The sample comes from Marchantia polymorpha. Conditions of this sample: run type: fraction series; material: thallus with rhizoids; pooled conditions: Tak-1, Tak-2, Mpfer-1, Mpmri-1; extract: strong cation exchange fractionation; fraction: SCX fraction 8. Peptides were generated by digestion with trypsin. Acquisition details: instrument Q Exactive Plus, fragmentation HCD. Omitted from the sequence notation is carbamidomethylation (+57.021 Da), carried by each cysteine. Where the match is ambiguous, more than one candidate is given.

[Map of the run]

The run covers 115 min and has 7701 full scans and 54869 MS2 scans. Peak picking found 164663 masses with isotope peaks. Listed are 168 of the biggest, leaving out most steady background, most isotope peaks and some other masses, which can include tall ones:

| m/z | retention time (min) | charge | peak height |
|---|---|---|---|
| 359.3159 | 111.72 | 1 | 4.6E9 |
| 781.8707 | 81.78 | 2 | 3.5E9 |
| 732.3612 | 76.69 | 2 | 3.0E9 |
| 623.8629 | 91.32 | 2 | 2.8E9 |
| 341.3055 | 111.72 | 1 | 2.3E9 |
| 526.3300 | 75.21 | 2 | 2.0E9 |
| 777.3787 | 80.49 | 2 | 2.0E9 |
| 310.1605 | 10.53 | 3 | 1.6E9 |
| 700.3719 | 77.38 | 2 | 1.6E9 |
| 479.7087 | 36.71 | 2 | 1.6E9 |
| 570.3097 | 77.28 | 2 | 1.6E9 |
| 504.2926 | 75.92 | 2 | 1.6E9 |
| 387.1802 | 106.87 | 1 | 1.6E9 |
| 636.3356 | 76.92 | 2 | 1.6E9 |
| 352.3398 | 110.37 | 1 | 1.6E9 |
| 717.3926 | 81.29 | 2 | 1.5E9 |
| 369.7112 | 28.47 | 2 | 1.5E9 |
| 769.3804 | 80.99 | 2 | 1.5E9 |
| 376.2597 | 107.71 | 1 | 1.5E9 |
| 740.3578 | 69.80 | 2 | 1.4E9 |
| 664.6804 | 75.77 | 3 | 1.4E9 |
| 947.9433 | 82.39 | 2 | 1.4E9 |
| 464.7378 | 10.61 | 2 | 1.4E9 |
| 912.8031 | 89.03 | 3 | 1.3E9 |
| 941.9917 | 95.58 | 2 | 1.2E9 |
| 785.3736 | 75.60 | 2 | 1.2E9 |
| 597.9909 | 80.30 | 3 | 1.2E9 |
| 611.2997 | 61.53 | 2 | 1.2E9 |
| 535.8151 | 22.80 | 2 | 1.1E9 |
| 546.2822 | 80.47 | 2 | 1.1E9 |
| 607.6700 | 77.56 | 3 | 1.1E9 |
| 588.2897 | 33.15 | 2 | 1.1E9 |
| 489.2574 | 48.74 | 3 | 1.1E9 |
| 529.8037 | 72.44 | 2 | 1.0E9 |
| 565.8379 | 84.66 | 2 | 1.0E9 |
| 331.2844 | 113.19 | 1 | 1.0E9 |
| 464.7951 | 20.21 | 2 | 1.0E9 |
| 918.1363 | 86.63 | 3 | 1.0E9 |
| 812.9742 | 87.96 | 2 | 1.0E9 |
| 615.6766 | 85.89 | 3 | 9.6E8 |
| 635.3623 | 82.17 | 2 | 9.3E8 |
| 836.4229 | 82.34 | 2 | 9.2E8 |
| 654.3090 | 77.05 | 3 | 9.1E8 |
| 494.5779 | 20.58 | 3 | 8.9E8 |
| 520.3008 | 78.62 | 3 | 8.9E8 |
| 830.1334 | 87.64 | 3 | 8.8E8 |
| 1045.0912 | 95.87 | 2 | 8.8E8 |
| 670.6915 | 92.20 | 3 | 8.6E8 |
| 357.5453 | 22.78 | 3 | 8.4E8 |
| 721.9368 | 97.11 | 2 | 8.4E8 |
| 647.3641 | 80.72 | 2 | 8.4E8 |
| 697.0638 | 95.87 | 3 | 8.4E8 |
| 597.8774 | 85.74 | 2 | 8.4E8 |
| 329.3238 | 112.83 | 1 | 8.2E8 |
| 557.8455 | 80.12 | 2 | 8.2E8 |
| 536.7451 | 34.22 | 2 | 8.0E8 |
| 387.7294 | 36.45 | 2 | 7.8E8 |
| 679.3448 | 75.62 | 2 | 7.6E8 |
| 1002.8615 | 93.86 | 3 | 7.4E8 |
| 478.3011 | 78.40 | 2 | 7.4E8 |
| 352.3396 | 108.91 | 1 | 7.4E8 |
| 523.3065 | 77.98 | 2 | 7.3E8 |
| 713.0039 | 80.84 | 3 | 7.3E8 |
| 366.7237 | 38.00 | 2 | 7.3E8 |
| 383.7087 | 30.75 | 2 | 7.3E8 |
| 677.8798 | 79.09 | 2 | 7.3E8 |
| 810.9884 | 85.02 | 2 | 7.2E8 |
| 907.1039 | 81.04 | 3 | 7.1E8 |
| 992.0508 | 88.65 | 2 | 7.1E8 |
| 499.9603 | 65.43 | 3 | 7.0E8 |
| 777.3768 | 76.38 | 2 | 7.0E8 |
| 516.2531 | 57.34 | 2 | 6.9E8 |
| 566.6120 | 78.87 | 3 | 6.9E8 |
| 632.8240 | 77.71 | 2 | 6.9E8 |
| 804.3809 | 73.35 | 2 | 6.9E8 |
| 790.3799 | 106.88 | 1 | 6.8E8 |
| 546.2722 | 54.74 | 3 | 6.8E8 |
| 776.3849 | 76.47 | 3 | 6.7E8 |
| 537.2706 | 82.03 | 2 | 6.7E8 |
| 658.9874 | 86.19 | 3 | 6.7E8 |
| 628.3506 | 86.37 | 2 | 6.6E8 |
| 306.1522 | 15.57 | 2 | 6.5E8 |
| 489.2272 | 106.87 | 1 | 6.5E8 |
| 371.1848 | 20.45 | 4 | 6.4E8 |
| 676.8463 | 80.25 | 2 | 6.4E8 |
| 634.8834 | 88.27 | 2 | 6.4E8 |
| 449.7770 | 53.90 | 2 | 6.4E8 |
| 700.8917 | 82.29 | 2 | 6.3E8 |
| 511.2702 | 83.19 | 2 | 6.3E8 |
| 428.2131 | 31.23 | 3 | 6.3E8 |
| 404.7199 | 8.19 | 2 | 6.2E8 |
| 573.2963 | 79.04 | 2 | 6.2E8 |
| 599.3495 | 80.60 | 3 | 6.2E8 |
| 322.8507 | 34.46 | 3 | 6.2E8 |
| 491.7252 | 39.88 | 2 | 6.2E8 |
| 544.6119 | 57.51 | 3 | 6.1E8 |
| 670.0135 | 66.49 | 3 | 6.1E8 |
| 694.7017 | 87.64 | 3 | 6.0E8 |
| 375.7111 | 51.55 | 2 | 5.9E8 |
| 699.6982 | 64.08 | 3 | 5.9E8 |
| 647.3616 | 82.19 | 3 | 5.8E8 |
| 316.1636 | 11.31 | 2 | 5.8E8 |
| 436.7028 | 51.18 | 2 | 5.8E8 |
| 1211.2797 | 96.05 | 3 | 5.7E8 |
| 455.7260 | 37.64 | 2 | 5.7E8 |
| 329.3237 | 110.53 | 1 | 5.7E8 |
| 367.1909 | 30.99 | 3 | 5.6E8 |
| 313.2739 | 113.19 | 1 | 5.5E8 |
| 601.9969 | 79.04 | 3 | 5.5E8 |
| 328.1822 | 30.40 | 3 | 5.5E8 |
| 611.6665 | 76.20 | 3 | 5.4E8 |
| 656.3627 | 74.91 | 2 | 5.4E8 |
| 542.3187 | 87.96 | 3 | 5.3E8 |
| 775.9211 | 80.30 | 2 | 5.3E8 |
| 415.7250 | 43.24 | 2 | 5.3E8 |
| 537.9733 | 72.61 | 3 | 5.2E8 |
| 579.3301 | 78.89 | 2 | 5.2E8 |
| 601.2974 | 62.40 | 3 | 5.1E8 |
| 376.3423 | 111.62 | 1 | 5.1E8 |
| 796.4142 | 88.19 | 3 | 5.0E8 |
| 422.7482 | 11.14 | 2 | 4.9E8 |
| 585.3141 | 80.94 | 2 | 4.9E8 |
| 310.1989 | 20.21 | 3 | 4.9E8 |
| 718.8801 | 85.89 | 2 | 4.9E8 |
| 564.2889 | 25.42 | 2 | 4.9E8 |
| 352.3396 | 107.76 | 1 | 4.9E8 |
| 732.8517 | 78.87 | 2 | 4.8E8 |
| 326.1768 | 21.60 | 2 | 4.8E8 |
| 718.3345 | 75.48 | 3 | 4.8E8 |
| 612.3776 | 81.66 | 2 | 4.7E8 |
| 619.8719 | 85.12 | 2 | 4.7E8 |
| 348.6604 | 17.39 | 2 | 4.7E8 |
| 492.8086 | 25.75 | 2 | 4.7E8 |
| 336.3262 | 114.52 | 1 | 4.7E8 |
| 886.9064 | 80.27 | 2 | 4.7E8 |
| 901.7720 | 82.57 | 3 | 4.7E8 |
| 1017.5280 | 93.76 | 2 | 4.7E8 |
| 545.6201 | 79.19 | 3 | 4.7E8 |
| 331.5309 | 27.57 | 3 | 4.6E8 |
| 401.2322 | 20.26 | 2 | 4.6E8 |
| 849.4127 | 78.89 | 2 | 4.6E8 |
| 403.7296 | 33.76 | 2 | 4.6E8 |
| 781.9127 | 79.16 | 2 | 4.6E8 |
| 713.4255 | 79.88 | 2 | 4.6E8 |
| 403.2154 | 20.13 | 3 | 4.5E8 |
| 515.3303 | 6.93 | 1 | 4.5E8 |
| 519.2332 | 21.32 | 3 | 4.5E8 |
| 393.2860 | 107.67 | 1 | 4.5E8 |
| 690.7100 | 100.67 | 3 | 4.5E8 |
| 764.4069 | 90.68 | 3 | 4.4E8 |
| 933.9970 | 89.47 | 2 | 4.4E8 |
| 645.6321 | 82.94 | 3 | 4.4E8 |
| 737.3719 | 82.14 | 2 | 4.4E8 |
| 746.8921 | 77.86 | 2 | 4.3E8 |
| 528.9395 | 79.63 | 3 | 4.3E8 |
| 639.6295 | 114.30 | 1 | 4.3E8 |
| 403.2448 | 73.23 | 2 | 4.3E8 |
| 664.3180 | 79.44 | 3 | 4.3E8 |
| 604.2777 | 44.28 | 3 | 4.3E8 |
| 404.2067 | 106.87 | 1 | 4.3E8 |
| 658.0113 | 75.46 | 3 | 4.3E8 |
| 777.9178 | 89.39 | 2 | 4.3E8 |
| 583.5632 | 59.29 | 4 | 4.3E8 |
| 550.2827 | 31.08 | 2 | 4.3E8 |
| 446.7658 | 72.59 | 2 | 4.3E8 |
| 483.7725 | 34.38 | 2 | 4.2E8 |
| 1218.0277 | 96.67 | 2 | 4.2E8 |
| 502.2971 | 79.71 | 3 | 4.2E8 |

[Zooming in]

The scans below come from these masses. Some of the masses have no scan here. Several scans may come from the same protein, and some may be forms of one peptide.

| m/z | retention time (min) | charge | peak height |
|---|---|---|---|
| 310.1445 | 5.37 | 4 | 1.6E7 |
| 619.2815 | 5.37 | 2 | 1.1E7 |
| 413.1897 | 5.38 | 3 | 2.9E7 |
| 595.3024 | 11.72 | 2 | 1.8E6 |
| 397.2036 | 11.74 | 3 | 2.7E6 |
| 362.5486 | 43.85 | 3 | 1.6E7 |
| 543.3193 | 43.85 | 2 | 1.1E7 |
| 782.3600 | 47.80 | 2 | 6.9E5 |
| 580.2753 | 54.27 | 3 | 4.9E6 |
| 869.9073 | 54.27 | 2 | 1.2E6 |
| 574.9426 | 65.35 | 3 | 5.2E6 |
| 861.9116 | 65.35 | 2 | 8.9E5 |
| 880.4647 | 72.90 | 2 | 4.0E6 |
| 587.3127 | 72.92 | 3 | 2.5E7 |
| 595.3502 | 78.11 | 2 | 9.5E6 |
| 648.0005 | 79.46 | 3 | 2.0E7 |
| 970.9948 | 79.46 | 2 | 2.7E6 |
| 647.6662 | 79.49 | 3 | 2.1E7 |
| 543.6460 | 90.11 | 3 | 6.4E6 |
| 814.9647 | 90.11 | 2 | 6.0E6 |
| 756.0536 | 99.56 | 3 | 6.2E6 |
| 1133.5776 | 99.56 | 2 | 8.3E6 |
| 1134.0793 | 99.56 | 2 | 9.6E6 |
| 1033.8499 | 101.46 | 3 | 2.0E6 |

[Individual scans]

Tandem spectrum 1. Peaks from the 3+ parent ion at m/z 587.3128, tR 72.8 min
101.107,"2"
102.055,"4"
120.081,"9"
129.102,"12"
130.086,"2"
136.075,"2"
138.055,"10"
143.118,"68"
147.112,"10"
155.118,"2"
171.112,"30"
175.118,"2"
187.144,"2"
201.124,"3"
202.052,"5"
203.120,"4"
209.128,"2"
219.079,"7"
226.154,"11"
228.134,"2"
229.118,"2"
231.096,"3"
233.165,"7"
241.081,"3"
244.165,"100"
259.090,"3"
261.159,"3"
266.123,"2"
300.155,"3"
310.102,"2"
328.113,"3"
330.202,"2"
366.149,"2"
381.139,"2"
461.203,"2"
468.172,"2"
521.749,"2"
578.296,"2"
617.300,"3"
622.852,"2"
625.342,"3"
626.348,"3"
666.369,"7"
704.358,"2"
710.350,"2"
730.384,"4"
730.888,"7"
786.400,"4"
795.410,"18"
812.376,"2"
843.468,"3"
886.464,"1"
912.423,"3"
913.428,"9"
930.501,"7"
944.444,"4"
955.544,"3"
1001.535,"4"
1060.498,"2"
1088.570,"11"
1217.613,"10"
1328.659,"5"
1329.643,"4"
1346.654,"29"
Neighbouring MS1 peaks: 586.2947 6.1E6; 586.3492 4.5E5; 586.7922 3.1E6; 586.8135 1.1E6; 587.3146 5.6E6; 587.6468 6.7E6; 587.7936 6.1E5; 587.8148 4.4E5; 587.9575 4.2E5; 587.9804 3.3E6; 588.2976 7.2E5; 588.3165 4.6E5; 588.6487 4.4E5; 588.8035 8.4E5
Putative peptide: AVEESASLIRPFTDPK [strong, 90%]
Fragment ions: 101.11 is K immonium, 102.06 is E immonium, 120.08 is F immonium, 129.10 is y1-H2O+, 130.09 is y1-NH3+, 143.12 is a2+, 147.11 is y1+, 171.11 is b2+, 201.12 is internal-SL, 226.15 is y2-H2O+, 229.12 is internal-VE, 231.10 is internal-EE-CO, 241.08 is internal-EE-H2O, 244.17 is y2+, 259.09 is internal-EE, 300.16 is b3+, 461.20 is internal-PFTD, 622.85 is y11++, 666.37 is y12++, 704.36 is y6+, 730.89 is y13++, 786.40 is y14-H2O++, 795.41 is y14++

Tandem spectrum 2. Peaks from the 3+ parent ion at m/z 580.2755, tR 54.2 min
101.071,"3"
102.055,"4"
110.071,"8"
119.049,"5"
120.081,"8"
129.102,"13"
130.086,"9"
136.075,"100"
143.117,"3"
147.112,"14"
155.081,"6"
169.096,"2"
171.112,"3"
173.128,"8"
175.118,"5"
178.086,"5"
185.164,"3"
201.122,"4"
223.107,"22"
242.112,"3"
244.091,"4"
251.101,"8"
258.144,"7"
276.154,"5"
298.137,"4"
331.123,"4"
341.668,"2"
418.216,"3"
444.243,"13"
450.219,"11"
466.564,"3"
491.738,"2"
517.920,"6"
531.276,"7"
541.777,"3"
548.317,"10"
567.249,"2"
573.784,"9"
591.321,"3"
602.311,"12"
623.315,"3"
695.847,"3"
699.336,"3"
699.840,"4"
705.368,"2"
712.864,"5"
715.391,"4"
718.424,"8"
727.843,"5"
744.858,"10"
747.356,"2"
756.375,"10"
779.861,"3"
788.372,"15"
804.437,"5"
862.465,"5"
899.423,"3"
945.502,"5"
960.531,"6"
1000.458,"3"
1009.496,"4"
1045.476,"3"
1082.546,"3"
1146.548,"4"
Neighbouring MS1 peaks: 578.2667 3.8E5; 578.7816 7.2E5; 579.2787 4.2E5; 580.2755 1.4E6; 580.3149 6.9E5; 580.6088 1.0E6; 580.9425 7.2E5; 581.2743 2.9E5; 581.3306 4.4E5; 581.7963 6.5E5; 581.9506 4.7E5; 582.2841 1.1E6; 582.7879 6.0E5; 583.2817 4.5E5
Putative peptide: YSNEVHM(+15.99)FIASPAEK [very strong, 99%]
Fragment ions: 102.06 is E immonium, 110.07 is H immonium, 120.08 is F immonium, 129.10 is y1-H2O+, 130.09 is y1-NH3+, 136.08 is Y immonium, 147.11 is y1+, 169.10 is internal-PA, 223.11 is a2+, 244.09 is internal-NE, 251.10 is b2+, 258.14 is y2-H2O+, 276.15 is y2+, 298.14 is internal-PAE, 331.12 is internal-SNE, 444.24 is y4+, 531.28 is y5+, 573.78 is y10++, 602.31 is y6+, 623.32 is y11++, 715.39 is y7+, 744.86 is y13++, 756.38 is y14-CH4SO++, 779.86 is y14-NH3++, 788.37 is y14++, 862.47 is y8+, 945.50 is y9-CH4SO+, 1009.50 is y9+, 1146.55 is y10+

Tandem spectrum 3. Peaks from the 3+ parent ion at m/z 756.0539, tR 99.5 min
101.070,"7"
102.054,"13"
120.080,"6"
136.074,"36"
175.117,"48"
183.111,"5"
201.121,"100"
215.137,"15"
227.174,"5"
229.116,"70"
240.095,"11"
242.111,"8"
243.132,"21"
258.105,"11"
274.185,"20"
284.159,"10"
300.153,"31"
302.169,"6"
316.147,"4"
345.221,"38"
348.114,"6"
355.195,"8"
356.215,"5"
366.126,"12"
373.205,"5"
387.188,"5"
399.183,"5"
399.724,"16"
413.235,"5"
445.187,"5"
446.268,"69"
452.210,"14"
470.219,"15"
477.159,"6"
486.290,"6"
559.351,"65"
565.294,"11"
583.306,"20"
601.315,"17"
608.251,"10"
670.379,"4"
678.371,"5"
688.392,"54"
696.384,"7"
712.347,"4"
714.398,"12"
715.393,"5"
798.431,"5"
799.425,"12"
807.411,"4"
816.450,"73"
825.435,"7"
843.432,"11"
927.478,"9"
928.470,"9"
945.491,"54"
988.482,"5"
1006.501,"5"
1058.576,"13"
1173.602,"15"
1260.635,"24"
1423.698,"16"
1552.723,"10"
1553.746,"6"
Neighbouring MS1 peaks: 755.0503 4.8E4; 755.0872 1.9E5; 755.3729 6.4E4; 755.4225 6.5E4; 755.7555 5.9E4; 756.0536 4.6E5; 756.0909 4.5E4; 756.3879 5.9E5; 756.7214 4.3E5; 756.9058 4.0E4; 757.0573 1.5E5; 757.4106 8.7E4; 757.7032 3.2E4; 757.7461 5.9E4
Putative peptide: DLASTLLEYSDLEQELTAVR [very strong, 99%]
Fragment ions: 101.07 is Q immonium, 102.05 is E immonium, 136.07 is Y immonium, 175.12 is y1+, 201.12 is a2+, 215.14 is internal-TL, 227.17 is internal-LL, 229.12 is b2+, 240.10 is internal-EQ-H2O, 243.13 is internal-LE, 258.11 is internal-EQ, 274.19 is y2+, 284.16 is internal-STL-H2O, 300.15 is b3+, 302.17 is internal-STL, 316.15 is internal-SDL, 345.22 is y3+, 348.11 is internal-YSD-H2O, 356.22 is internal-LLE, 366.13 is internal-YSD, 373.21 is internal-LAST, 387.19 is b4+, 399.72 is y7-H2O++, 445.19 is internal-SDLE, 446.27 is y4+, 470.22 is b5-H2O+, 559.35 is y5+, 583.31 is b6-H2O+, 601.32 is b6+, 670.38 is y6-H2O+, 688.39 is y6+, 696.38 is b7-H2O+, 712.35 is y12++, 714.40 is b7+, 799.43 is y7-NH3+, 816.45 is y7+, 825.44 is b8-H2O+, 843.43 is b8+, 927.48 is y8-H2O+, 928.47 is y8-NH3+, 945.49 is y8+, 988.48 is b9-H2O+, 1006.50 is b9+, 1058.58 is y9+, 1173.60 is y10+, 1260.64 is y11+, 1423.70 is y12+, 1552.72 is y13+

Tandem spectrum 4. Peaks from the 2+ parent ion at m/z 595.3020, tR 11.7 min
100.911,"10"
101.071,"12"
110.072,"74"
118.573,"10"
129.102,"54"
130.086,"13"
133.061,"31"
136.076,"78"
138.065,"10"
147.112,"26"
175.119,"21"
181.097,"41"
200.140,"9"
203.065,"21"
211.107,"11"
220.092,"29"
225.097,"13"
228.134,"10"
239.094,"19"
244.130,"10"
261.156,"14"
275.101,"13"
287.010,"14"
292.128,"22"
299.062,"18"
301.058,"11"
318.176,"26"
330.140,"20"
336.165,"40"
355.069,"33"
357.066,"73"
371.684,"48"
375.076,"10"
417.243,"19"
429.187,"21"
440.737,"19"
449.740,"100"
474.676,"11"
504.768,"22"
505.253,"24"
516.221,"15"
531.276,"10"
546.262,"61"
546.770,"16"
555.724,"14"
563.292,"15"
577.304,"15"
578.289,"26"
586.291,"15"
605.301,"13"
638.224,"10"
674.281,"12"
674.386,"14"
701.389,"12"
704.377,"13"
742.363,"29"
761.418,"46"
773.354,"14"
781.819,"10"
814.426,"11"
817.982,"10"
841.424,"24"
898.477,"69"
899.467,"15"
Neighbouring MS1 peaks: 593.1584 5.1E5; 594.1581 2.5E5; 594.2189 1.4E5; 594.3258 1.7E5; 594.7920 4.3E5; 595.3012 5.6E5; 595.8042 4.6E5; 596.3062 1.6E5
Putative peptide: YQHSSAVVGNK [very strong, 99%]
Fragment ions: 101.07 is Q immonium, 110.07 is H immonium, 129.10 is y1-H2O+, 130.09 is y1-NH3+, 136.08 is Y immonium, 147.11 is y1+, 225.10 is internal-HS, 244.13 is y2-NH3+, 261.16 is y2+, 275.10 is b2-NH3+, 292.13 is b2+, 318.18 is y3+, 417.24 is y4+, 429.19 is b3+, 440.74 is y9-H2O++, 449.74 is y9++, 504.77 is y10-H2O++, 505.25 is y10-NH3++, 516.22 is b4+, 586.29 is precursor-H2O++, 674.28 is b6+, 674.39 is y7+, 761.42 is y8+, 773.35 is b7+, 898.48 is y9+

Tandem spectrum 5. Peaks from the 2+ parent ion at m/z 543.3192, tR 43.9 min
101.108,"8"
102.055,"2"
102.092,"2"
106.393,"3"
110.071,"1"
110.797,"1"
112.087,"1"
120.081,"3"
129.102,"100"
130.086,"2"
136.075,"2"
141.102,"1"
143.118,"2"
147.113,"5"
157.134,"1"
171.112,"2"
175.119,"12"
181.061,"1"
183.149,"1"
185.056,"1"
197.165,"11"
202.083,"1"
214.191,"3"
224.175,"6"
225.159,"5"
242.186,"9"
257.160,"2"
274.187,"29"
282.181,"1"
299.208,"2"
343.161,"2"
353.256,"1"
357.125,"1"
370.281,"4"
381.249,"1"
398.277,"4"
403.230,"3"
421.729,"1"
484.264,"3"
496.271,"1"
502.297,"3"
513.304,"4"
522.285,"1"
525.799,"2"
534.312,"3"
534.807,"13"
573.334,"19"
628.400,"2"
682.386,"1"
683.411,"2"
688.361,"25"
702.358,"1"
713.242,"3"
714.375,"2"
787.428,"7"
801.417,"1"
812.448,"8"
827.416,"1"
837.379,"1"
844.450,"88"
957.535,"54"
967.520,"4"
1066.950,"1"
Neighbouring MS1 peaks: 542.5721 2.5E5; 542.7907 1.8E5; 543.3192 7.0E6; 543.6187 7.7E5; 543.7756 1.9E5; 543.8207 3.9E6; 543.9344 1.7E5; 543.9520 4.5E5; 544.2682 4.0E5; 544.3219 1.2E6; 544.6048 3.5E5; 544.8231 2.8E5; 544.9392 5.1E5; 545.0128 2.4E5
Putative peptide: KLGVDAVEVR [very strong, 99%]
Fragment ions: 101.11 is a1+, 102.06 is E immonium, 112.09 is R-NH3 immonium, 143.12 is internal-LG-CO, 171.11 is internal-LG, 175.12 is y1+, 214.19 is a2+, 224.18 is b2-H2O+, 225.16 is b2-NH3+, 242.19 is b2+, 274.19 is y2+, 282.18 is b3-NH3+, 299.21 is b3+, 343.16 is internal-GVDA, 370.28 is a4+, 381.25 is b4-NH3+, 398.28 is b4+, 403.23 is y3+, 496.27 is b5-NH3+, 502.30 is y4+, 513.30 is b5+, 534.31 is precursor-H2O++, 534.81 is precursor-NH3++, 573.33 is y5+, 683.41 is b7+, 688.36 is y6+, 787.43 is y7+, 812.45 is b8+, 827.42 is y8-NH3+, 844.45 is y8+, 957.54 is y9+

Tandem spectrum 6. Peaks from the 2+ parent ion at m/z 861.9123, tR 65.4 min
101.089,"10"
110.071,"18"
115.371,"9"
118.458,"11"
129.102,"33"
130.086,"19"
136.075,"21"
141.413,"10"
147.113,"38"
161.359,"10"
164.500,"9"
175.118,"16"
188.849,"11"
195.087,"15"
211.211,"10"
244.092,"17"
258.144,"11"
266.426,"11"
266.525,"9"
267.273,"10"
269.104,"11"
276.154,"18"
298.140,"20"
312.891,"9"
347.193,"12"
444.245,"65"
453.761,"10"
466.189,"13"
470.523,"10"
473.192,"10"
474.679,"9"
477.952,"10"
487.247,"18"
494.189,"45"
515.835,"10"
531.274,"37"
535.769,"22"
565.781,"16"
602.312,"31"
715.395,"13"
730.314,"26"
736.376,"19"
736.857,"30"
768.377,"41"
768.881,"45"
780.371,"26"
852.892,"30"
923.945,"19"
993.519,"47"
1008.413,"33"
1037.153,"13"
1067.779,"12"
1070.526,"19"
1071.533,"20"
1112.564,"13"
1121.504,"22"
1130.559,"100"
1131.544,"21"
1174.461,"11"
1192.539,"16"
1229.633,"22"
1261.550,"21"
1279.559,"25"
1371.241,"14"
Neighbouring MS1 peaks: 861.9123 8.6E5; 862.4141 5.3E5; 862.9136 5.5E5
Relative to scan 2, this peptide measures about 15.99 Da lighter. The peaks in common include that scan's y1+, y2+, y4+, y5+, y6+ and y7+. Shifted by that mass, divided by the ion's charge: scan 2's y9+ to 993.52, y10+ to 1130.56, y10++ to 565.78, y13++ to 736.86, y14++ to 780.37.
Putative peptide: YSNEVHMFIASPAEK [very strong, 99%]
Fragment ions: 110.07 is H immonium, 129.10 is y1-H2O+, 130.09 is y1-NH3+, 136.08 is Y immonium, 147.11 is y1+, 244.09 is internal-NE, 258.14 is y2-H2O+, 269.10 is internal-HM, 276.15 is y2+, 298.14 is internal-PAE, 347.19 is y3+, 444.25 is y4+, 466.19 is a4+, 494.19 is b4+, 531.27 is y5+, 565.78 is y10++, 602.31 is y6+, 715.40 is y7+, 730.31 is b6+, 736.86 is y13++, 780.37 is y14++, 852.89 is precursor-H2O++, 993.52 is y9+, 1008.41 is b8+, 1112.56 is y10-H2O+, 1121.50 is b9+, 1130.56 is y10+, 1192.54 is b10+, 1229.63 is y11+, 1261.55 is b11-H2O+, 1279.56 is b11+

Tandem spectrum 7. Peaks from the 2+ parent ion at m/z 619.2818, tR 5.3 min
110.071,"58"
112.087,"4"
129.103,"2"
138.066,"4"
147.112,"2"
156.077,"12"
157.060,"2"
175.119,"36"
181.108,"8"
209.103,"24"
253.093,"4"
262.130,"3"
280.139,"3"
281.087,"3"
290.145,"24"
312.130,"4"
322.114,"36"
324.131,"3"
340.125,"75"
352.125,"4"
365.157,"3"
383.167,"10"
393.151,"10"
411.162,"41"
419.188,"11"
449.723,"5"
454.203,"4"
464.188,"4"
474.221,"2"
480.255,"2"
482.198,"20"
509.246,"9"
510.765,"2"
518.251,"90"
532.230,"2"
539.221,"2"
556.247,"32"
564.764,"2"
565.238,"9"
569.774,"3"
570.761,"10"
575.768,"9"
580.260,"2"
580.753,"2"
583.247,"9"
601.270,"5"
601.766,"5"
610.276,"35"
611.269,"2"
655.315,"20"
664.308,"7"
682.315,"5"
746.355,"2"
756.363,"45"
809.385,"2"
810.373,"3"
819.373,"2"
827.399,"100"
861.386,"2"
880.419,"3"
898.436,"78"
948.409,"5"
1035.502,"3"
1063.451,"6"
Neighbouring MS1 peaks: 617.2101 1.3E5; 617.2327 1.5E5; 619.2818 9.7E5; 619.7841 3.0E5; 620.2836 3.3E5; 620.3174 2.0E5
Putative peptide: SDHAATVHEDR [very strong, 99%]
Fragment ions: 110.07 is H immonium, 112.09 is R-NH3 immonium, 175.12 is y1+, 181.11 is internal-HA-CO, 209.10 is internal-HA, 253.09 is internal-DH, 280.14 is internal-HAA, 290.15 is y2+, 312.13 is a3+, 322.11 is b3-H2O+, 324.13 is internal-DHA, 340.13 is b3+, 383.17 is a4+, 393.15 is b4-H2O+, 411.16 is b4+, 419.19 is y3+, 449.72 is y8++, 454.20 is a5+, 464.19 is b5-H2O+, 482.20 is b5+, 509.25 is y9-H2O++, 518.25 is y9++, 532.23 is b10++, 539.22 is y4-NH3+, 556.25 is y4+, 565.24 is b6-H2O+, 575.77 is y10++, 583.25 is b6+, 610.28 is precursor-H2O++, 655.32 is y5+, 664.31 is b7-H2O+, 682.32 is b7+, 756.36 is y6+, 809.39 is y7-H2O+, 810.37 is y7-NH3+, 819.37 is b8+, 827.40 is y7+, 880.42 is y8-H2O+, 898.44 is y8+, 948.41 is b9+, 1035.50 is y9+, 1063.45 is b10+

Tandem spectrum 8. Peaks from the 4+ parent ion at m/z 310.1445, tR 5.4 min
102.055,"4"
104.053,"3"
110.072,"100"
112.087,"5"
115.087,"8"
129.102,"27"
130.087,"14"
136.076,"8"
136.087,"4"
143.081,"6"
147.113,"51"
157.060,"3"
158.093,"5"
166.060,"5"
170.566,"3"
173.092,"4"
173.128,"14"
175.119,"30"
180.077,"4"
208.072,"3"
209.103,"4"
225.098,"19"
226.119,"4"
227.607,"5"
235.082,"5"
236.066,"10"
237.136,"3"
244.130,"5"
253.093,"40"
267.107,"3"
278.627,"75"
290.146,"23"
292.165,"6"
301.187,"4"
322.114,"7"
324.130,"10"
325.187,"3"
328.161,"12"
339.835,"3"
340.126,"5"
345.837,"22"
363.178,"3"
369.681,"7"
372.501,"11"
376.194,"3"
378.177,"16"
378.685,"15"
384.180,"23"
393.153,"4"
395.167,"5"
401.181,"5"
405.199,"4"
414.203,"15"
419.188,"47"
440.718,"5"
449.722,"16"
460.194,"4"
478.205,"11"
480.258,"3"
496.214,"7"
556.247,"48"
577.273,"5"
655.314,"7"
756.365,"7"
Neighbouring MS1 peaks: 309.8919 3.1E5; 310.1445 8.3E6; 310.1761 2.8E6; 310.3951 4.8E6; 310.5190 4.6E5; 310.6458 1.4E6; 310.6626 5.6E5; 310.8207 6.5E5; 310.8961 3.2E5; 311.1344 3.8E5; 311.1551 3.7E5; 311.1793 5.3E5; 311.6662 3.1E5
Same neutral mass as scan 7, at another charge and at about the same time. Shared peaks include scan 7's b3+, y1+, y2+, y3+, y4+, y5+, y6+ and y8++.
Putative peptide: SDHAATVHEDR [very strong, 99%]
Fragment ions: 102.06 is E immonium, 110.07 is H immonium, 112.09 is R-NH3 immonium, 115.09 is internal-AA-CO, 143.08 is internal-AA, 158.09 is y1-NH3+, 170.57 is b3++, 173.09 is internal-AT, 175.12 is y1+, 209.10 is internal-HA, 225.10 is internal-DH-CO, 226.12 is internal-AAT-H2O, 237.14 is internal-VH, 244.13 is internal-AAT, 253.09 is internal-DH, 267.11 is internal-HE, 278.63 is y4++, 290.15 is y2+, 322.11 is b3-H2O+, 324.13 is internal-DHA, 328.16 is y5++, 340.13 is b3+, 345.84 is y9+++, 369.68 is y6-H2O++, 378.69 is y6++, 384.18 is y10+++, 393.15 is b4-H2O+, 395.17 is internal-DHAA, 401.18 is y3-H2O+, 405.20 is y7-H2O++, 414.20 is y7++, 419.19 is y3+, 440.72 is y8-H2O++, 449.72 is y8++, 556.25 is y4+, 655.31 is y5+, 756.37 is y6+

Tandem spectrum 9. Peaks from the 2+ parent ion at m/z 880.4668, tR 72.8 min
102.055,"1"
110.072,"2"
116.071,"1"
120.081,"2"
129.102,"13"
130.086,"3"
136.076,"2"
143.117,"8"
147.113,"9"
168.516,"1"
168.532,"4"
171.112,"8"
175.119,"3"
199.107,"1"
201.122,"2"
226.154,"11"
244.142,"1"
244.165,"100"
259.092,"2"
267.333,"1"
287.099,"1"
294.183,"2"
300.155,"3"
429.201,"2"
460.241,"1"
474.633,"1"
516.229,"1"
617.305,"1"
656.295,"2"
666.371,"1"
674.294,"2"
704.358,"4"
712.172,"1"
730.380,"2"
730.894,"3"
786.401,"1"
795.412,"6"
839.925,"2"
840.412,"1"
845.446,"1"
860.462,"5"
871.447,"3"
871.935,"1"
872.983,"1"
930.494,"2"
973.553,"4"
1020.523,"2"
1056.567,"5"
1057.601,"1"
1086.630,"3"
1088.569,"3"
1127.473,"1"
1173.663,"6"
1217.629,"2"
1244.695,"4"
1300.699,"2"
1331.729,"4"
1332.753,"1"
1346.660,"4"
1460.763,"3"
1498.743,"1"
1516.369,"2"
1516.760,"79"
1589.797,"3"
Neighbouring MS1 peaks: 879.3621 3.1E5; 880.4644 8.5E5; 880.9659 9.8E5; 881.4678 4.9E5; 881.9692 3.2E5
Same neutral mass as scan 1, in a different charge state and at about the same time. Shared peaks include scan 1's b2+, b3+, y1+, y2+, y6+, y12++, y13++ and y14++.
Putative peptide: AVEESASLIRPFTDPK [very strong, 99%]
Fragment ions: 102.06 is E immonium, 120.08 is F immonium, 129.10 is y1-H2O+, 130.09 is y1-NH3+, 143.12 is a2+, 147.11 is y1+, 171.11 is b2+, 201.12 is internal-SL, 226.15 is y2-H2O+, 244.17 is y2+, 259.09 is internal-EE, 300.16 is b3+, 429.20 is b4+, 460.24 is y4+, 516.23 is b5+, 656.30 is b7-H2O+, 666.37 is y12++, 674.29 is b7+, 704.36 is y6+, 730.89 is y13++, 786.40 is y14-H2O++, 795.41 is y14++, 860.46 is y7+, 973.55 is y8+, 1056.57 is b10+, 1086.63 is y9+, 1173.66 is y10+, 1244.70 is y11+, 1300.70 is b12+, 1331.73 is y12+, 1460.76 is y13+, 1498.74 is b14-H2O+, 1516.76 is b14+, 1589.80 is y14+

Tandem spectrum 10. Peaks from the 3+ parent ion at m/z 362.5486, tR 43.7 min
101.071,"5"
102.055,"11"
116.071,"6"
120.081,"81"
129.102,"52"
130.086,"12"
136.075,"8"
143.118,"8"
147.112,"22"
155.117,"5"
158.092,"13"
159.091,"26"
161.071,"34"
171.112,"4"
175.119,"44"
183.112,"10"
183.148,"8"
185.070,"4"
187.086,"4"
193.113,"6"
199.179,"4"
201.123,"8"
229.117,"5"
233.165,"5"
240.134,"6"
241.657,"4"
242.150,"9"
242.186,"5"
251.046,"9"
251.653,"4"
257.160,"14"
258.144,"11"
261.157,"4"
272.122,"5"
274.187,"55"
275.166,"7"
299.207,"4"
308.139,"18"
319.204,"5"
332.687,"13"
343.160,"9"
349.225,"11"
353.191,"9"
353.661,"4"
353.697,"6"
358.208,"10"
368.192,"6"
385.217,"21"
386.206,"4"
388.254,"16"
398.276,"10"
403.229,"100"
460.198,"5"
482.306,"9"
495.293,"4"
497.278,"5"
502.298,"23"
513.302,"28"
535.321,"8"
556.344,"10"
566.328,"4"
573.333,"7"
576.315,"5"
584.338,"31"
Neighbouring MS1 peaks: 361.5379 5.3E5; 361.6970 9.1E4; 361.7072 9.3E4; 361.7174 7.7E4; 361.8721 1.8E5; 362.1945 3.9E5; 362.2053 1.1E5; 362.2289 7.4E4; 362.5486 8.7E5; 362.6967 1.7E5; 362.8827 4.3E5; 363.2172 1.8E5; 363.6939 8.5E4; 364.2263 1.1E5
Same neutral mass as scan 5, at another charge and at about the same time. The peaks in common include that scan's b3+, b4+, b5+, y1+, y2+, y3+, y4+ and y5+.
Putative peptide: KLGVDAVEVR [very strong, 99%]
Fragment ions: 102.06 is E immonium, 143.12 is internal-LG-CO, 158.09 is y1-NH3+, 171.11 is internal-LG, 175.12 is y1+, 193.11 is y3-H2O++, 201.12 is internal-VE-CO, 229.12 is internal-VE, 242.19 is b2+, 251.65 is y4++, 272.12 is internal-GVD, 274.19 is y2+, 299.21 is b3+, 343.16 is internal-GVDA, 385.22 is y3-H2O+, 386.21 is y3-NH3+, 398.28 is b4+, 403.23 is y3+, 495.29 is b5-H2O+, 502.30 is y4+, 513.30 is b5+, 556.34 is a6+, 566.33 is b6-H2O+, 573.33 is y5+, 584.34 is b6+

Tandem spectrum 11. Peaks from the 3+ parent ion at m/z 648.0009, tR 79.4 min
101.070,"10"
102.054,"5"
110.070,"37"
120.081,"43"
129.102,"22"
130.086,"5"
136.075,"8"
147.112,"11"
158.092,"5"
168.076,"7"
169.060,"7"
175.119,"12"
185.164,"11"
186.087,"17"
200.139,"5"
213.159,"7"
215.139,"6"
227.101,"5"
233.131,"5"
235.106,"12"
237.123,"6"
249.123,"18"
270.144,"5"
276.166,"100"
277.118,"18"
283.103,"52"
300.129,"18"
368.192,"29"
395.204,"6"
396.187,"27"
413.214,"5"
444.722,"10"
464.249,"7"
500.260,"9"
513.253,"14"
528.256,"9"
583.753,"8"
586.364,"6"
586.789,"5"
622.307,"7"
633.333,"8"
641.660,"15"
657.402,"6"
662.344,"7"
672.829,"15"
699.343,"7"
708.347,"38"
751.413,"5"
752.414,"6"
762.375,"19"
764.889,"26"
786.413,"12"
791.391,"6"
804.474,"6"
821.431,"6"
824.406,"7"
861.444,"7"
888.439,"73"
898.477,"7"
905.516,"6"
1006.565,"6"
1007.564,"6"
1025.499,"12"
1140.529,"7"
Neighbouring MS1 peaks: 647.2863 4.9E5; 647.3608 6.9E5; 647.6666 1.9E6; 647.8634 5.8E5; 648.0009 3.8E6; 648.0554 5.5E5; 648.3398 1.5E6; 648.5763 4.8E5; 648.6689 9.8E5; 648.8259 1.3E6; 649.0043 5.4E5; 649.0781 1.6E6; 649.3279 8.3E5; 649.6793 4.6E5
Putative peptide: QGNLLATAFHPELTGDTR isolated at M+1 [very strong, 99%]
Fragment ions: 101.07 is a1+, 102.05 is E immonium, 110.07 is H immonium, 120.08 is F immonium, 158.09 is a2+, 168.08 is b2-H2O+, 169.06 is b2-NH3+, 175.12 is y1+, 186.09 is b2+, 215.14 is internal-LT, 227.10 is internal-PE, 276.17 is y2+, 283.10 is b3-NH3+, 300.13 is b3+, 395.20 is b4-H2O+, 396.19 is b4-NH3+, 413.21 is b4+, 444.72 is y8++, 513.25 is y9++, 586.79 is y10++, 622.31 is y11++, 641.66 is precursor-H2O+++, 662.34 is y6+, 672.83 is y12++, 699.34 is y13-H2O++, 708.35 is y13++, 751.41 is b8-H2O+, 752.41 is b8-H2O+ 13C, 764.89 is y14++, 791.39 is y7+, 821.43 is y15++, 824.41 is b16-H2O++, 888.44 is y8+, 898.48 is b9-H2O+, 1025.50 is y9+

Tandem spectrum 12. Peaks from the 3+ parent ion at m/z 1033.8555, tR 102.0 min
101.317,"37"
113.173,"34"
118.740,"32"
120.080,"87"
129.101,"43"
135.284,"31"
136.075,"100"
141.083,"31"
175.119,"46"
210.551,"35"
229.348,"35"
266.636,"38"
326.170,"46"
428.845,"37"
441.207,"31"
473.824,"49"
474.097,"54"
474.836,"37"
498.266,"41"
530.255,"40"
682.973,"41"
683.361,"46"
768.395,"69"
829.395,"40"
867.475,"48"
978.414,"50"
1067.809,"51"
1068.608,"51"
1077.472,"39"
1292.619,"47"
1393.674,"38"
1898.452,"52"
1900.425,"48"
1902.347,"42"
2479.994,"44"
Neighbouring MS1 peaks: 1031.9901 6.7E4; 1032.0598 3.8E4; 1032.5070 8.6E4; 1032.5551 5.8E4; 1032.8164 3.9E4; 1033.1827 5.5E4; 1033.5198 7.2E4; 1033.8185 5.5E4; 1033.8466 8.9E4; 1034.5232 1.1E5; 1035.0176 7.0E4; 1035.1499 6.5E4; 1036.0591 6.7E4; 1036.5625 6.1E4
Putative peptide: unknown

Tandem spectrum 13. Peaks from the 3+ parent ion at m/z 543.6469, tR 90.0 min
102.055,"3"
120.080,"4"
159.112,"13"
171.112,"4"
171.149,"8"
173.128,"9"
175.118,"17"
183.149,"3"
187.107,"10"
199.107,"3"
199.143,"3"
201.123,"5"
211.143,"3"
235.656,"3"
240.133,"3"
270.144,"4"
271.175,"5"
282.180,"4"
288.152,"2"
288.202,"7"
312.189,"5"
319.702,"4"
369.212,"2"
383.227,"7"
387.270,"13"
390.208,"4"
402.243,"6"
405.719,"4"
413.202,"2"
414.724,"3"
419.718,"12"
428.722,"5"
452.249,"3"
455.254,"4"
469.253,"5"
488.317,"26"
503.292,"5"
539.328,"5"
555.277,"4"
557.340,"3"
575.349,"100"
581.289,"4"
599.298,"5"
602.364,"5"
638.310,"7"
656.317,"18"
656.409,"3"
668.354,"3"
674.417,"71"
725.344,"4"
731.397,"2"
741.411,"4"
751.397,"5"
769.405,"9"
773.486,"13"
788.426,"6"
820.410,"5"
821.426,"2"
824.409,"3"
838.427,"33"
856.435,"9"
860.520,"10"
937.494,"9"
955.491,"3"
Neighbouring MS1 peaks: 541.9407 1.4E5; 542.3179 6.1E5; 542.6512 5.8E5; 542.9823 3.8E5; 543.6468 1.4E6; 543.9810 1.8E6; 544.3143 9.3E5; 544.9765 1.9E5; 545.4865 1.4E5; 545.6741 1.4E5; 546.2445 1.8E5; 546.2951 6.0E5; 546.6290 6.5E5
Putative peptide: TPIASEGLSVVSTVLR [very strong, 99%]
Fragment ions: 102.06 is E immonium, 159.11 is internal-SV-CO, 171.11 is a2+, 171.15 is internal-VV-CO, 175.12 is y1+, 183.15 is internal-PI-CO, 187.11 is internal-SV, 199.11 is b2+, 199.14 is internal-VV, 211.14 is internal-PI, 235.66 is y4-H2O++, 270.14 is internal-VST-H2O, 271.18 is y2-NH3+, 282.18 is internal-PIA, 288.15 is internal-VST, 288.20 is y2+, 312.19 is b3+, 369.21 is internal-PIAS, 383.23 is b4+, 387.27 is y3+, 452.25 is b5-H2O+, 488.32 is y4+, 555.28 is internal-PIASEG, 557.34 is y5-H2O+, 575.35 is y5+, 581.29 is b6-H2O+, 599.30 is b6+, 638.31 is b7-H2O+, 656.32 is b7+, 656.41 is y6-H2O+, 674.42 is y6+, 741.41 is a8+, 751.40 is b8-H2O+, 769.41 is b8+, 773.49 is y7+, 838.43 is b9-H2O+, 856.44 is b9+, 860.52 is y8+, 937.49 is b10-H2O+
Likely co-fragmented peptide: SLETLVTVGESLGVAR [z=3] - 201.12 is b2+, 402.24 is y4+, 602.36 is y6+, 731.40 is y7+, 788.43 is y8+

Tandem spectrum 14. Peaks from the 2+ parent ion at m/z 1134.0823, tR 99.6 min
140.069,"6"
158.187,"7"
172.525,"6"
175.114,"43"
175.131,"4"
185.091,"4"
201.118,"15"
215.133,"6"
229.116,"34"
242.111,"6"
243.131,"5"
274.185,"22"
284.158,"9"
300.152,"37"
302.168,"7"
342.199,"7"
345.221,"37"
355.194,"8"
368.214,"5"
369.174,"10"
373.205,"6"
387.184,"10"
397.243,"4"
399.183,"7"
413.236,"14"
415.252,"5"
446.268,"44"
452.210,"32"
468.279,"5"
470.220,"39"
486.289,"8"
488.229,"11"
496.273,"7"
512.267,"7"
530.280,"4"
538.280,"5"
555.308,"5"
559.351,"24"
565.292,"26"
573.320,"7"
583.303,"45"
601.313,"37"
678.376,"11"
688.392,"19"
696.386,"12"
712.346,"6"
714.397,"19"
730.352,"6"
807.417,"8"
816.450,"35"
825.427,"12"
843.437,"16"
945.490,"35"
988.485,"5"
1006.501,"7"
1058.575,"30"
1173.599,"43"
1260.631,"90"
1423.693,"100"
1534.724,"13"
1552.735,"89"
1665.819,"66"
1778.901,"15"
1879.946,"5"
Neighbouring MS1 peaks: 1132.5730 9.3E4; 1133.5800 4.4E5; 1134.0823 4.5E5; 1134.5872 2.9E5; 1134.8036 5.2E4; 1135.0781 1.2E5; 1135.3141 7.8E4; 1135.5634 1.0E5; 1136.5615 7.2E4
Putative peptide: DLASTLLEYSDLEQELTAVR isolated at M+1 [very strong, 99%]
Fragment ions: 229.12 is b2+, 243.13 is internal-LE, 274.19 is y2+, 284.16 is internal-STL-H2O, 300.15 is b3+, 302.17 is internal-STL, 345.22 is y3+, 369.17 is b4-H2O+, 373.21 is internal-LAST, 387.18 is b4+, 415.25 is internal-STLL, 446.27 is y4+, 470.22 is b5-H2O+, 488.23 is b5+, 559.35 is y5+, 573.32 is a6+, 583.30 is b6-H2O+, 601.31 is b6+, 688.39 is y6+, 696.39 is b7-H2O+, 712.35 is y12++, 714.40 is b7+, 816.45 is y7+, 825.43 is b8-H2O+, 843.44 is b8+, 945.49 is y8+, 988.49 is b9-H2O+, 1006.50 is b9+, 1058.58 is y9+, 1173.60 is y10+, 1260.63 is y11+, 1423.69 is y12+, 1534.72 is y13-H2O+, 1552.74 is y13+, 1665.82 is y14+, 1778.90 is y15+, 1879.95 is y16+

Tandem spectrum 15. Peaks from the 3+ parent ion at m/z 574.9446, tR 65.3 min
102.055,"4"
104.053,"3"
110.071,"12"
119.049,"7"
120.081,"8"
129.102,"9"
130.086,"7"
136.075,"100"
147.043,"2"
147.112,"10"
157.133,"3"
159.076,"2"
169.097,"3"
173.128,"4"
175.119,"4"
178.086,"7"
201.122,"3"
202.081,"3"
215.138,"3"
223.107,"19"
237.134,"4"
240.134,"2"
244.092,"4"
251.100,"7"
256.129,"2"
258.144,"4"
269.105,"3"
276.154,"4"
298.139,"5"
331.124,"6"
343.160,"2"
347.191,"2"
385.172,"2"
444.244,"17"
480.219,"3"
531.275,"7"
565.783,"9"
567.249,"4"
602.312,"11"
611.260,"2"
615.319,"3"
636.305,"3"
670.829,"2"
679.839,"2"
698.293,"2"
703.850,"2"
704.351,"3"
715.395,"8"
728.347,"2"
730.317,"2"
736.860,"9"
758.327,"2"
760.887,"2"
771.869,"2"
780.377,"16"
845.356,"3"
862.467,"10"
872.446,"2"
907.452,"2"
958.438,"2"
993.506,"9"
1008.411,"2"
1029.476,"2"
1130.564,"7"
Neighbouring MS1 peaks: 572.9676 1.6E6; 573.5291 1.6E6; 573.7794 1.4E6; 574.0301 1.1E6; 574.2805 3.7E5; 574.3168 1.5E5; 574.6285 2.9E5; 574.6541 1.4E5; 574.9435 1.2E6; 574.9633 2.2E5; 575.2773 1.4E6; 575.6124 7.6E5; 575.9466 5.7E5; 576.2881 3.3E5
The same neutral mass as scan 6, in a different charge state and at about the same time. The peaks in common include that scan's y5+, y6+, y7+, y9+, y10+, y10++, y13++ and y14++.
Putative peptide: YSNEVHMFIASPAEK [very strong, 99%]
Fragment ions: 102.06 is E immonium, 104.05 is M immonium, 110.07 is H immonium, 120.08 is F immonium, 129.10 is y1-H2O+, 130.09 is y1-NH3+, 136.08 is Y immonium, 147.11 is y1+, 159.08 is internal-AS, 169.10 is internal-PA, 202.08 is internal-SN, 223.11 is a2+, 237.13 is internal-VH, 244.09 is internal-NE, 251.10 is b2+, 256.13 is internal-ASP, 258.14 is y2-H2O+, 269.11 is internal-HM, 276.15 is y2+, 298.14 is internal-PAE, 331.12 is internal-SNE, 343.16 is internal-NEV, 347.19 is y3+, 385.17 is internal-SPAE, 444.24 is y4+, 480.22 is internal-NEVH, 531.28 is y5+, 565.78 is y10++, 602.31 is y6+, 615.32 is y11++, 670.83 is y12-H2O++, 679.84 is y12++, 715.40 is y7+, 728.35 is y13-NH3++, 730.32 is b6+, 736.86 is y13++, 771.87 is y14-NH3++, 780.38 is y14++, 862.47 is y8+, 993.51 is y9+, 1008.41 is b8+, 1130.56 is y10+

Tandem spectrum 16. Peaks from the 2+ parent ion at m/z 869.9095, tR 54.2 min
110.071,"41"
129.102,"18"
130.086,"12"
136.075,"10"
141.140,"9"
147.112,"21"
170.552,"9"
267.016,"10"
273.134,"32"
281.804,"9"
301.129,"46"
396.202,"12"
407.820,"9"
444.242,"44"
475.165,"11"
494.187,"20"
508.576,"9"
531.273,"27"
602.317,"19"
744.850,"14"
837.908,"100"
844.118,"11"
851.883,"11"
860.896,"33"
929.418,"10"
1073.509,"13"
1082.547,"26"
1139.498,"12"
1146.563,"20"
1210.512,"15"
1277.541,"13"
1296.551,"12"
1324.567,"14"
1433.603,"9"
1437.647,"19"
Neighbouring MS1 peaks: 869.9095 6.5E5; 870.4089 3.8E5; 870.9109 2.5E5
The same neutral mass as scan 2, at another charge and at about the same time. Shared peaks include that scan's y1+, y4+, y5+, y6+, y10+ and y13++.
Putative peptide: YSNEVHM(+15.99)FIASPAEK [very strong, 99%]
Fragment ions: 110.07 is H immonium, 129.10 is y1-H2O+, 130.09 is y1-NH3+, 136.08 is Y immonium, 147.11 is y1+, 444.24 is y4+, 494.19 is b4+, 531.27 is y5+, 602.32 is y6+, 744.85 is y13++, 837.91 is precursor-CH4SO++, 860.90 is precursor-H2O++, 1073.51 is b9-CH4SO+, 1146.56 is y10+, 1277.54 is b11-H2O+

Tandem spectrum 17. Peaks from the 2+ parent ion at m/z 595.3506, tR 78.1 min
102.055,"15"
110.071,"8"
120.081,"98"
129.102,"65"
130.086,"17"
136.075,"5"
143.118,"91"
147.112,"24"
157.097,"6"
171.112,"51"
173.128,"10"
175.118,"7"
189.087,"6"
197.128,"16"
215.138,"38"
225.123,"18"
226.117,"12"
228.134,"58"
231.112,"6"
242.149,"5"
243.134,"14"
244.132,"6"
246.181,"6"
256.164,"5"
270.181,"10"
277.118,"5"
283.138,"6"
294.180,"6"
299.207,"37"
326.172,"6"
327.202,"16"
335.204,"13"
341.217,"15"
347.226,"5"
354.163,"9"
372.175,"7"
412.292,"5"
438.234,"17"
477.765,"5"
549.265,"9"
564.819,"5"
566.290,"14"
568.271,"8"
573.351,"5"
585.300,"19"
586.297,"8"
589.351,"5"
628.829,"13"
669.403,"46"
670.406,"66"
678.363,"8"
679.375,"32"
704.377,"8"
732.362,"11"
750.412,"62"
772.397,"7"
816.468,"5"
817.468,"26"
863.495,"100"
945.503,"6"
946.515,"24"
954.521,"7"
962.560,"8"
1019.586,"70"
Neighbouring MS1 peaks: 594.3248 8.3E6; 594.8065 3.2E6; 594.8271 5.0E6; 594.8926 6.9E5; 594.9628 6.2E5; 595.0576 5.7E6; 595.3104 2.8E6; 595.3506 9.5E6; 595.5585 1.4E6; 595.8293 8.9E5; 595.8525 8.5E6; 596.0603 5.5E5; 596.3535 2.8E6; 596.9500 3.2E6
Putative peptide: AVGVLALQGSFK [very strong, 99%]
Fragment ions: 120.08 is F immonium, 129.10 is y1-H2O+, 130.09 is y1-NH3+, 143.12 is a2+, 147.11 is y1+, 157.10 is internal-VG, 171.11 is b2+, 228.13 is b3+, 242.15 is internal-LQ, 256.16 is internal-VGV, 270.18 is internal-GVL, 294.18 is y2+, 299.21 is a4+, 327.20 is b4+, 341.22 is internal-GVLA, 438.23 is y4+, 549.27 is y5-NH3+, 566.29 is y5+, 679.38 is y6+, 750.41 is y7+, 863.50 is y8+, 962.56 is y9+, 1019.59 is y10+

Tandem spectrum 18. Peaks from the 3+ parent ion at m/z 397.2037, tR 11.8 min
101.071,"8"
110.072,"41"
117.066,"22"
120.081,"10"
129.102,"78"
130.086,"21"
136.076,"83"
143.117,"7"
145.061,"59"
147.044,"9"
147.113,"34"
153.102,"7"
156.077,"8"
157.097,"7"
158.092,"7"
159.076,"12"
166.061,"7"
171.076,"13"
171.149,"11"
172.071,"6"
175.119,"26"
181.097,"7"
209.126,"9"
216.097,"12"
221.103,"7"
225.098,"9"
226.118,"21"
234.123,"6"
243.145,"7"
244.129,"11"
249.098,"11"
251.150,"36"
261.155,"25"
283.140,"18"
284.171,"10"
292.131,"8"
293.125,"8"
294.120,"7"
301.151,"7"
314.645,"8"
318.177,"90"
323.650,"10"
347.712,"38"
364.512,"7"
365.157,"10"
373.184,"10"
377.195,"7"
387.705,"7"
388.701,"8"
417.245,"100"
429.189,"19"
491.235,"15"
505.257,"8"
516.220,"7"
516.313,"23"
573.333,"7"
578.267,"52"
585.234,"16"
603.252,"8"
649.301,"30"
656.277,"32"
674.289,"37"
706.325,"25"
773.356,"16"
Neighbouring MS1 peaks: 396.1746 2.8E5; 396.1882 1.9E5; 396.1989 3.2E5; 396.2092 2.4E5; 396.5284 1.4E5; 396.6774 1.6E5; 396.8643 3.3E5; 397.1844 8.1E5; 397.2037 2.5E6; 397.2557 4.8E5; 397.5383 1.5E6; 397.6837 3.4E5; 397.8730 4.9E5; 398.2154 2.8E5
Same neutral mass as scan 4, at another charge and at about the same time. Shared peaks include that scan's b3+, b4+, b6+, b7+, y1+, y2+, y3+ and y4+.
Putative peptide: YQHSSAVVGNK [very strong, 99%]
Fragment ions: 101.07 is Q immonium, 110.07 is H immonium, 129.10 is y1-H2O+, 130.09 is y1-NH3+, 136.08 is Y immonium, 147.11 is y1+, 157.10 is internal-VG, 159.08 is internal-SA, 172.07 is internal-GN, 209.13 is y4++, 225.10 is internal-HS, 243.15 is y2-H2O+, 244.13 is y2-NH3+, 261.16 is y2+, 292.13 is b2+, 293.13 is b5-H2O++, 301.15 is y3-NH3+, 318.18 is y3+, 417.25 is y4+, 429.19 is b3+, 505.26 is y10-NH3++, 516.22 is b4+, 516.31 is y5+, 603.25 is b5+, 656.28 is b6-H2O+, 674.29 is b6+, 773.36 is b7+

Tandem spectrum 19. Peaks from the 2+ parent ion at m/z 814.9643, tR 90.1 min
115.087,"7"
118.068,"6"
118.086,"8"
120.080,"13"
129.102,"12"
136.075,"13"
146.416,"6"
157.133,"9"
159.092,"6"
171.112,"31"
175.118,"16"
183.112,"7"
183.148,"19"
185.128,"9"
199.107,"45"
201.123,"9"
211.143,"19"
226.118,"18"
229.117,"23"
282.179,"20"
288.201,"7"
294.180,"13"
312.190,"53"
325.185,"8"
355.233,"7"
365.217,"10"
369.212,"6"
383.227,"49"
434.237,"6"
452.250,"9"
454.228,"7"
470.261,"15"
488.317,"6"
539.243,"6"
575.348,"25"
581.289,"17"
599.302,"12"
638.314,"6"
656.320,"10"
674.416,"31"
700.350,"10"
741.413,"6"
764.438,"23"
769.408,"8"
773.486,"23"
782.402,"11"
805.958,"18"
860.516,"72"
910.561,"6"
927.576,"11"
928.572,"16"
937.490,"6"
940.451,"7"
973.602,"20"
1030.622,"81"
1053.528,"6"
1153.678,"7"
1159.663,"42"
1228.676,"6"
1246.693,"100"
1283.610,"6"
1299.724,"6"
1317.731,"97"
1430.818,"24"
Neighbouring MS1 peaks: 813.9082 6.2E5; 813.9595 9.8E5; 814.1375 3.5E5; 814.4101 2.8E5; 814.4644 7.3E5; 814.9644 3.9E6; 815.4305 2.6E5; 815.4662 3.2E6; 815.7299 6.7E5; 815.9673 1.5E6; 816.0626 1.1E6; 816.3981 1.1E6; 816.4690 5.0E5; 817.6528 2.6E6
Same neutral mass as scan 13, in a different charge state and at about the same time. Recurring here: that scan's b8+, y1+, y2+, y4+, y5+, y6+, y7+ and y8+.
Putative peptide: TPIASEGLSVVSTVLR [very strong, 99%]
Fragment ions: 157.13 is internal-IA-CO, 171.11 is a2+, 175.12 is y1+, 183.11 is internal-LS-H2O, 183.15 is internal-PI-CO, 185.13 is internal-IA, 199.11 is b2+, 201.12 is internal-LS, 211.14 is internal-PI, 282.18 is internal-PIA, 288.20 is y2+, 294.18 is b3-H2O+, 312.19 is b3+, 355.23 is a4+, 365.22 is b4-H2O+, 369.21 is internal-PIAS, 383.23 is b4+, 452.25 is b5-H2O+, 470.26 is b5+, 488.32 is y4+, 575.35 is y5+, 581.29 is b6-H2O+, 599.30 is b6+, 638.31 is b7-H2O+, 656.32 is b7+, 674.42 is y6+, 741.41 is a8+, 764.44 is y15++, 769.41 is b8+, 773.49 is y7+, 805.96 is precursor-H2O++, 860.52 is y8+, 937.49 is b10-H2O+, 973.60 is y9+, 1030.62 is y10+, 1159.66 is y11+, 1228.68 is y12-H2O+, 1246.69 is y12+, 1299.72 is y13-H2O+, 1317.73 is y13+, 1430.82 is y14+

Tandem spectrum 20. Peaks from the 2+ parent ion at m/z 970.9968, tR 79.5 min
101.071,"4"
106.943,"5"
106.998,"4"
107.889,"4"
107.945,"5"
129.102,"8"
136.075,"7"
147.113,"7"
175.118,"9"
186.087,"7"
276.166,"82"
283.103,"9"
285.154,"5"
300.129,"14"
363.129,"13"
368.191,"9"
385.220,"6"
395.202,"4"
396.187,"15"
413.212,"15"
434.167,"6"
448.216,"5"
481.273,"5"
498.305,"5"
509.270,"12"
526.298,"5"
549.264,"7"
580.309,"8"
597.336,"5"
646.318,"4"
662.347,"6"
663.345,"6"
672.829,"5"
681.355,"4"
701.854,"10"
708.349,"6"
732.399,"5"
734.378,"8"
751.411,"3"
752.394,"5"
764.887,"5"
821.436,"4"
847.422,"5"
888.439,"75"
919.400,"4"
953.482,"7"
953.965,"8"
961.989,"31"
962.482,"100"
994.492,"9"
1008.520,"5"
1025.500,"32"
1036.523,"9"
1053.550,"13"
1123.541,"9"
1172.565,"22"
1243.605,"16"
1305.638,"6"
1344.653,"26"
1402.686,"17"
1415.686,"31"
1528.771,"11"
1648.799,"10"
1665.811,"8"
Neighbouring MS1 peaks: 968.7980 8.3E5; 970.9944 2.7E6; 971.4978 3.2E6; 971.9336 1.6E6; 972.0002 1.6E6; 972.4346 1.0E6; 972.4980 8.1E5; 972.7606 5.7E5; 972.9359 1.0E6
Putative peptide: QGNLLATAFHPELTGDTR [very strong, 99%]
Fragment ions: 101.07 is a1+, 175.12 is y1+, 186.09 is b2+, 276.17 is y2+, 283.10 is b3-NH3+, 285.15 is internal-GNL, 300.13 is b3+, 385.22 is a4+, 395.20 is b4-H2O+, 396.19 is b4-NH3+, 413.21 is b4+, 448.22 is y4+, 498.31 is a5+, 509.27 is b5-NH3+, 526.30 is b5+, 549.26 is y5+, 580.31 is b6-NH3+, 597.34 is b6+, 662.35 is y6+, 672.83 is y12++, 681.36 is b7-NH3+, 708.35 is y13++, 751.41 is b8-H2O+, 752.39 is b8-NH3+, 764.89 is y14++, 821.44 is y15++, 888.44 is y8+, 961.99 is precursor-H2O++, 962.48 is precursor-NH3++, 1025.50 is y9+, 1036.52 is b10-NH3+, 1053.55 is b10+, 1172.57 is y10+, 1243.61 is y11+, 1344.65 is y12+, 1415.69 is y13+, 1528.77 is y14+, 1648.80 is b16-NH3+, 1665.81 is b16+

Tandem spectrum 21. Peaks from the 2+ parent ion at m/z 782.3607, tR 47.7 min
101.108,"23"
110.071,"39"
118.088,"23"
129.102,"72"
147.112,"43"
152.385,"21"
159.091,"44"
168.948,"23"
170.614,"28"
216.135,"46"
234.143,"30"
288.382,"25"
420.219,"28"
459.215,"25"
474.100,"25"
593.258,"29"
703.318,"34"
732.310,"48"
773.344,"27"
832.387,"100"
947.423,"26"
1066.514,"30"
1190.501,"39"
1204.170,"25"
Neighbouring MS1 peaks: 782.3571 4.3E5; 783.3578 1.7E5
Putative peptide: SASKDQDPEWWSK [very strong, 99%]
Fragment ions: 101.11 is K immonium, 129.10 is y1-H2O+, 147.11 is y1+, 159.09 is W immonium, 216.14 is y2-H2O+, 234.14 is y2+, 420.22 is y3+, 459.22 is internal-SKDQ, 703.32 is y11++, 732.31 is b7+, 773.34 is precursor-H2O++, 832.39 is y6+, 947.42 is y7+, 1190.50 is y9+

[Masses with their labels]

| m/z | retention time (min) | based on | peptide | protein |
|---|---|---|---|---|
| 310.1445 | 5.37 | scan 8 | SDHAATVHEDR | ACB domain-containing protein (A0A176VB61) |
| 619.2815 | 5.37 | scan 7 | SDHAATVHEDR | ACB domain-containing protein (A0A176VB61) |
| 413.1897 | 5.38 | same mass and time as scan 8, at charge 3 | SDHAATVHEDR | ACB domain-containing protein (A0A176VB61) |
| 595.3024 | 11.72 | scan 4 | YQHSSAVVGNK | ACB domain-containing protein (A0A176VB61) |
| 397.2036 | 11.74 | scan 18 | YQHSSAVVGNK | ACB domain-containing protein (A0A176VB61) |
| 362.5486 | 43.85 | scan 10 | KLGVDAVEVR | glutaminase (A0A176W7M0) |
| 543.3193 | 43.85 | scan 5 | KLGVDAVEVR | glutaminase (A0A176W7M0) |
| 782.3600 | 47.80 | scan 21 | SASKDQDPEWWSK | ACB domain-containing protein (A0A176VB61) |
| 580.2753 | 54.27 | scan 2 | YSNEVHM(+15.99)FIASPAEK | ACB domain-containing protein (A0A176VB61) |
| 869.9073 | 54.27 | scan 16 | YSNEVHM(+15.99)FIASPAEK | ACB domain-containing protein (A0A176VB61) |
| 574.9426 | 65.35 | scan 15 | YSNEVHMFIASPAEK | ACB domain-containing protein (A0A176VB61) |
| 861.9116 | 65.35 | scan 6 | YSNEVHMFIASPAEK | ACB domain-containing protein (A0A176VB61) |
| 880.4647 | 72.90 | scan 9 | AVEESASLIRPFTDPK | glutaminase (A0A176W7M0) |
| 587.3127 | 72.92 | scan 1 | AVEESASLIRPFTDPK | glutaminase (A0A176W7M0) |
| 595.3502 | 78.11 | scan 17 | AVGVLALQGSFK | glutaminase (A0A176W7M0) |
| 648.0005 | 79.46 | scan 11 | QGNLLATAFHPELTGDTR isolated at M+1 | glutaminase (A0A176W7M0) |
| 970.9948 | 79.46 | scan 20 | QGNLLATAFHPELTGDTR | glutaminase (A0A176W7M0) |
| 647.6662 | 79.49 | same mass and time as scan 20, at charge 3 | QGNLLATAFHPELTGDTR | glutaminase (A0A176W7M0) |
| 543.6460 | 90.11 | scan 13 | TPIASEGLSVVSTVLR | ACB domain-containing protein (A0A176VB61) |
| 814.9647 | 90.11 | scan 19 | TPIASEGLSVVSTVLR | ACB domain-containing protein (A0A176VB61) |
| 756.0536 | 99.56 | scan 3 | DLASTLLEYSDLEQELTAVR | ACB domain-containing protein (A0A176VB61) |
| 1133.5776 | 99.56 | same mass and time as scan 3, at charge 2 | DLASTLLEYSDLEQELTAVR | ACB domain-containing protein (A0A176VB61) |
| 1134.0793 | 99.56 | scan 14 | DLASTLLEYSDLEQELTAVR isolated at M+1 | ACB domain-containing protein (A0A176VB61) |
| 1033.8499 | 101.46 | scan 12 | no label | - |

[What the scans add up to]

- Scans 1, 5, 9, 10, 11, 17 and 20: 4 peptides of glutaminase (AXG93_1617s1070, A0A176W7M0). These scans cover residues 2-13, 21-30, 189-206 and 227-242 of its 256 residues.
- Scans 2, 3, 4, 6, 7, 8, 13, 14, 15, 16, 18, 19 and 21: 6 peptides of ACB domain-containing protein (AXG93_4101s1150, A0A176VB61). These scans cover residues 167-179, 278-288, 439-449, 536-551, 566-580 and 673-692 of its 770 residues.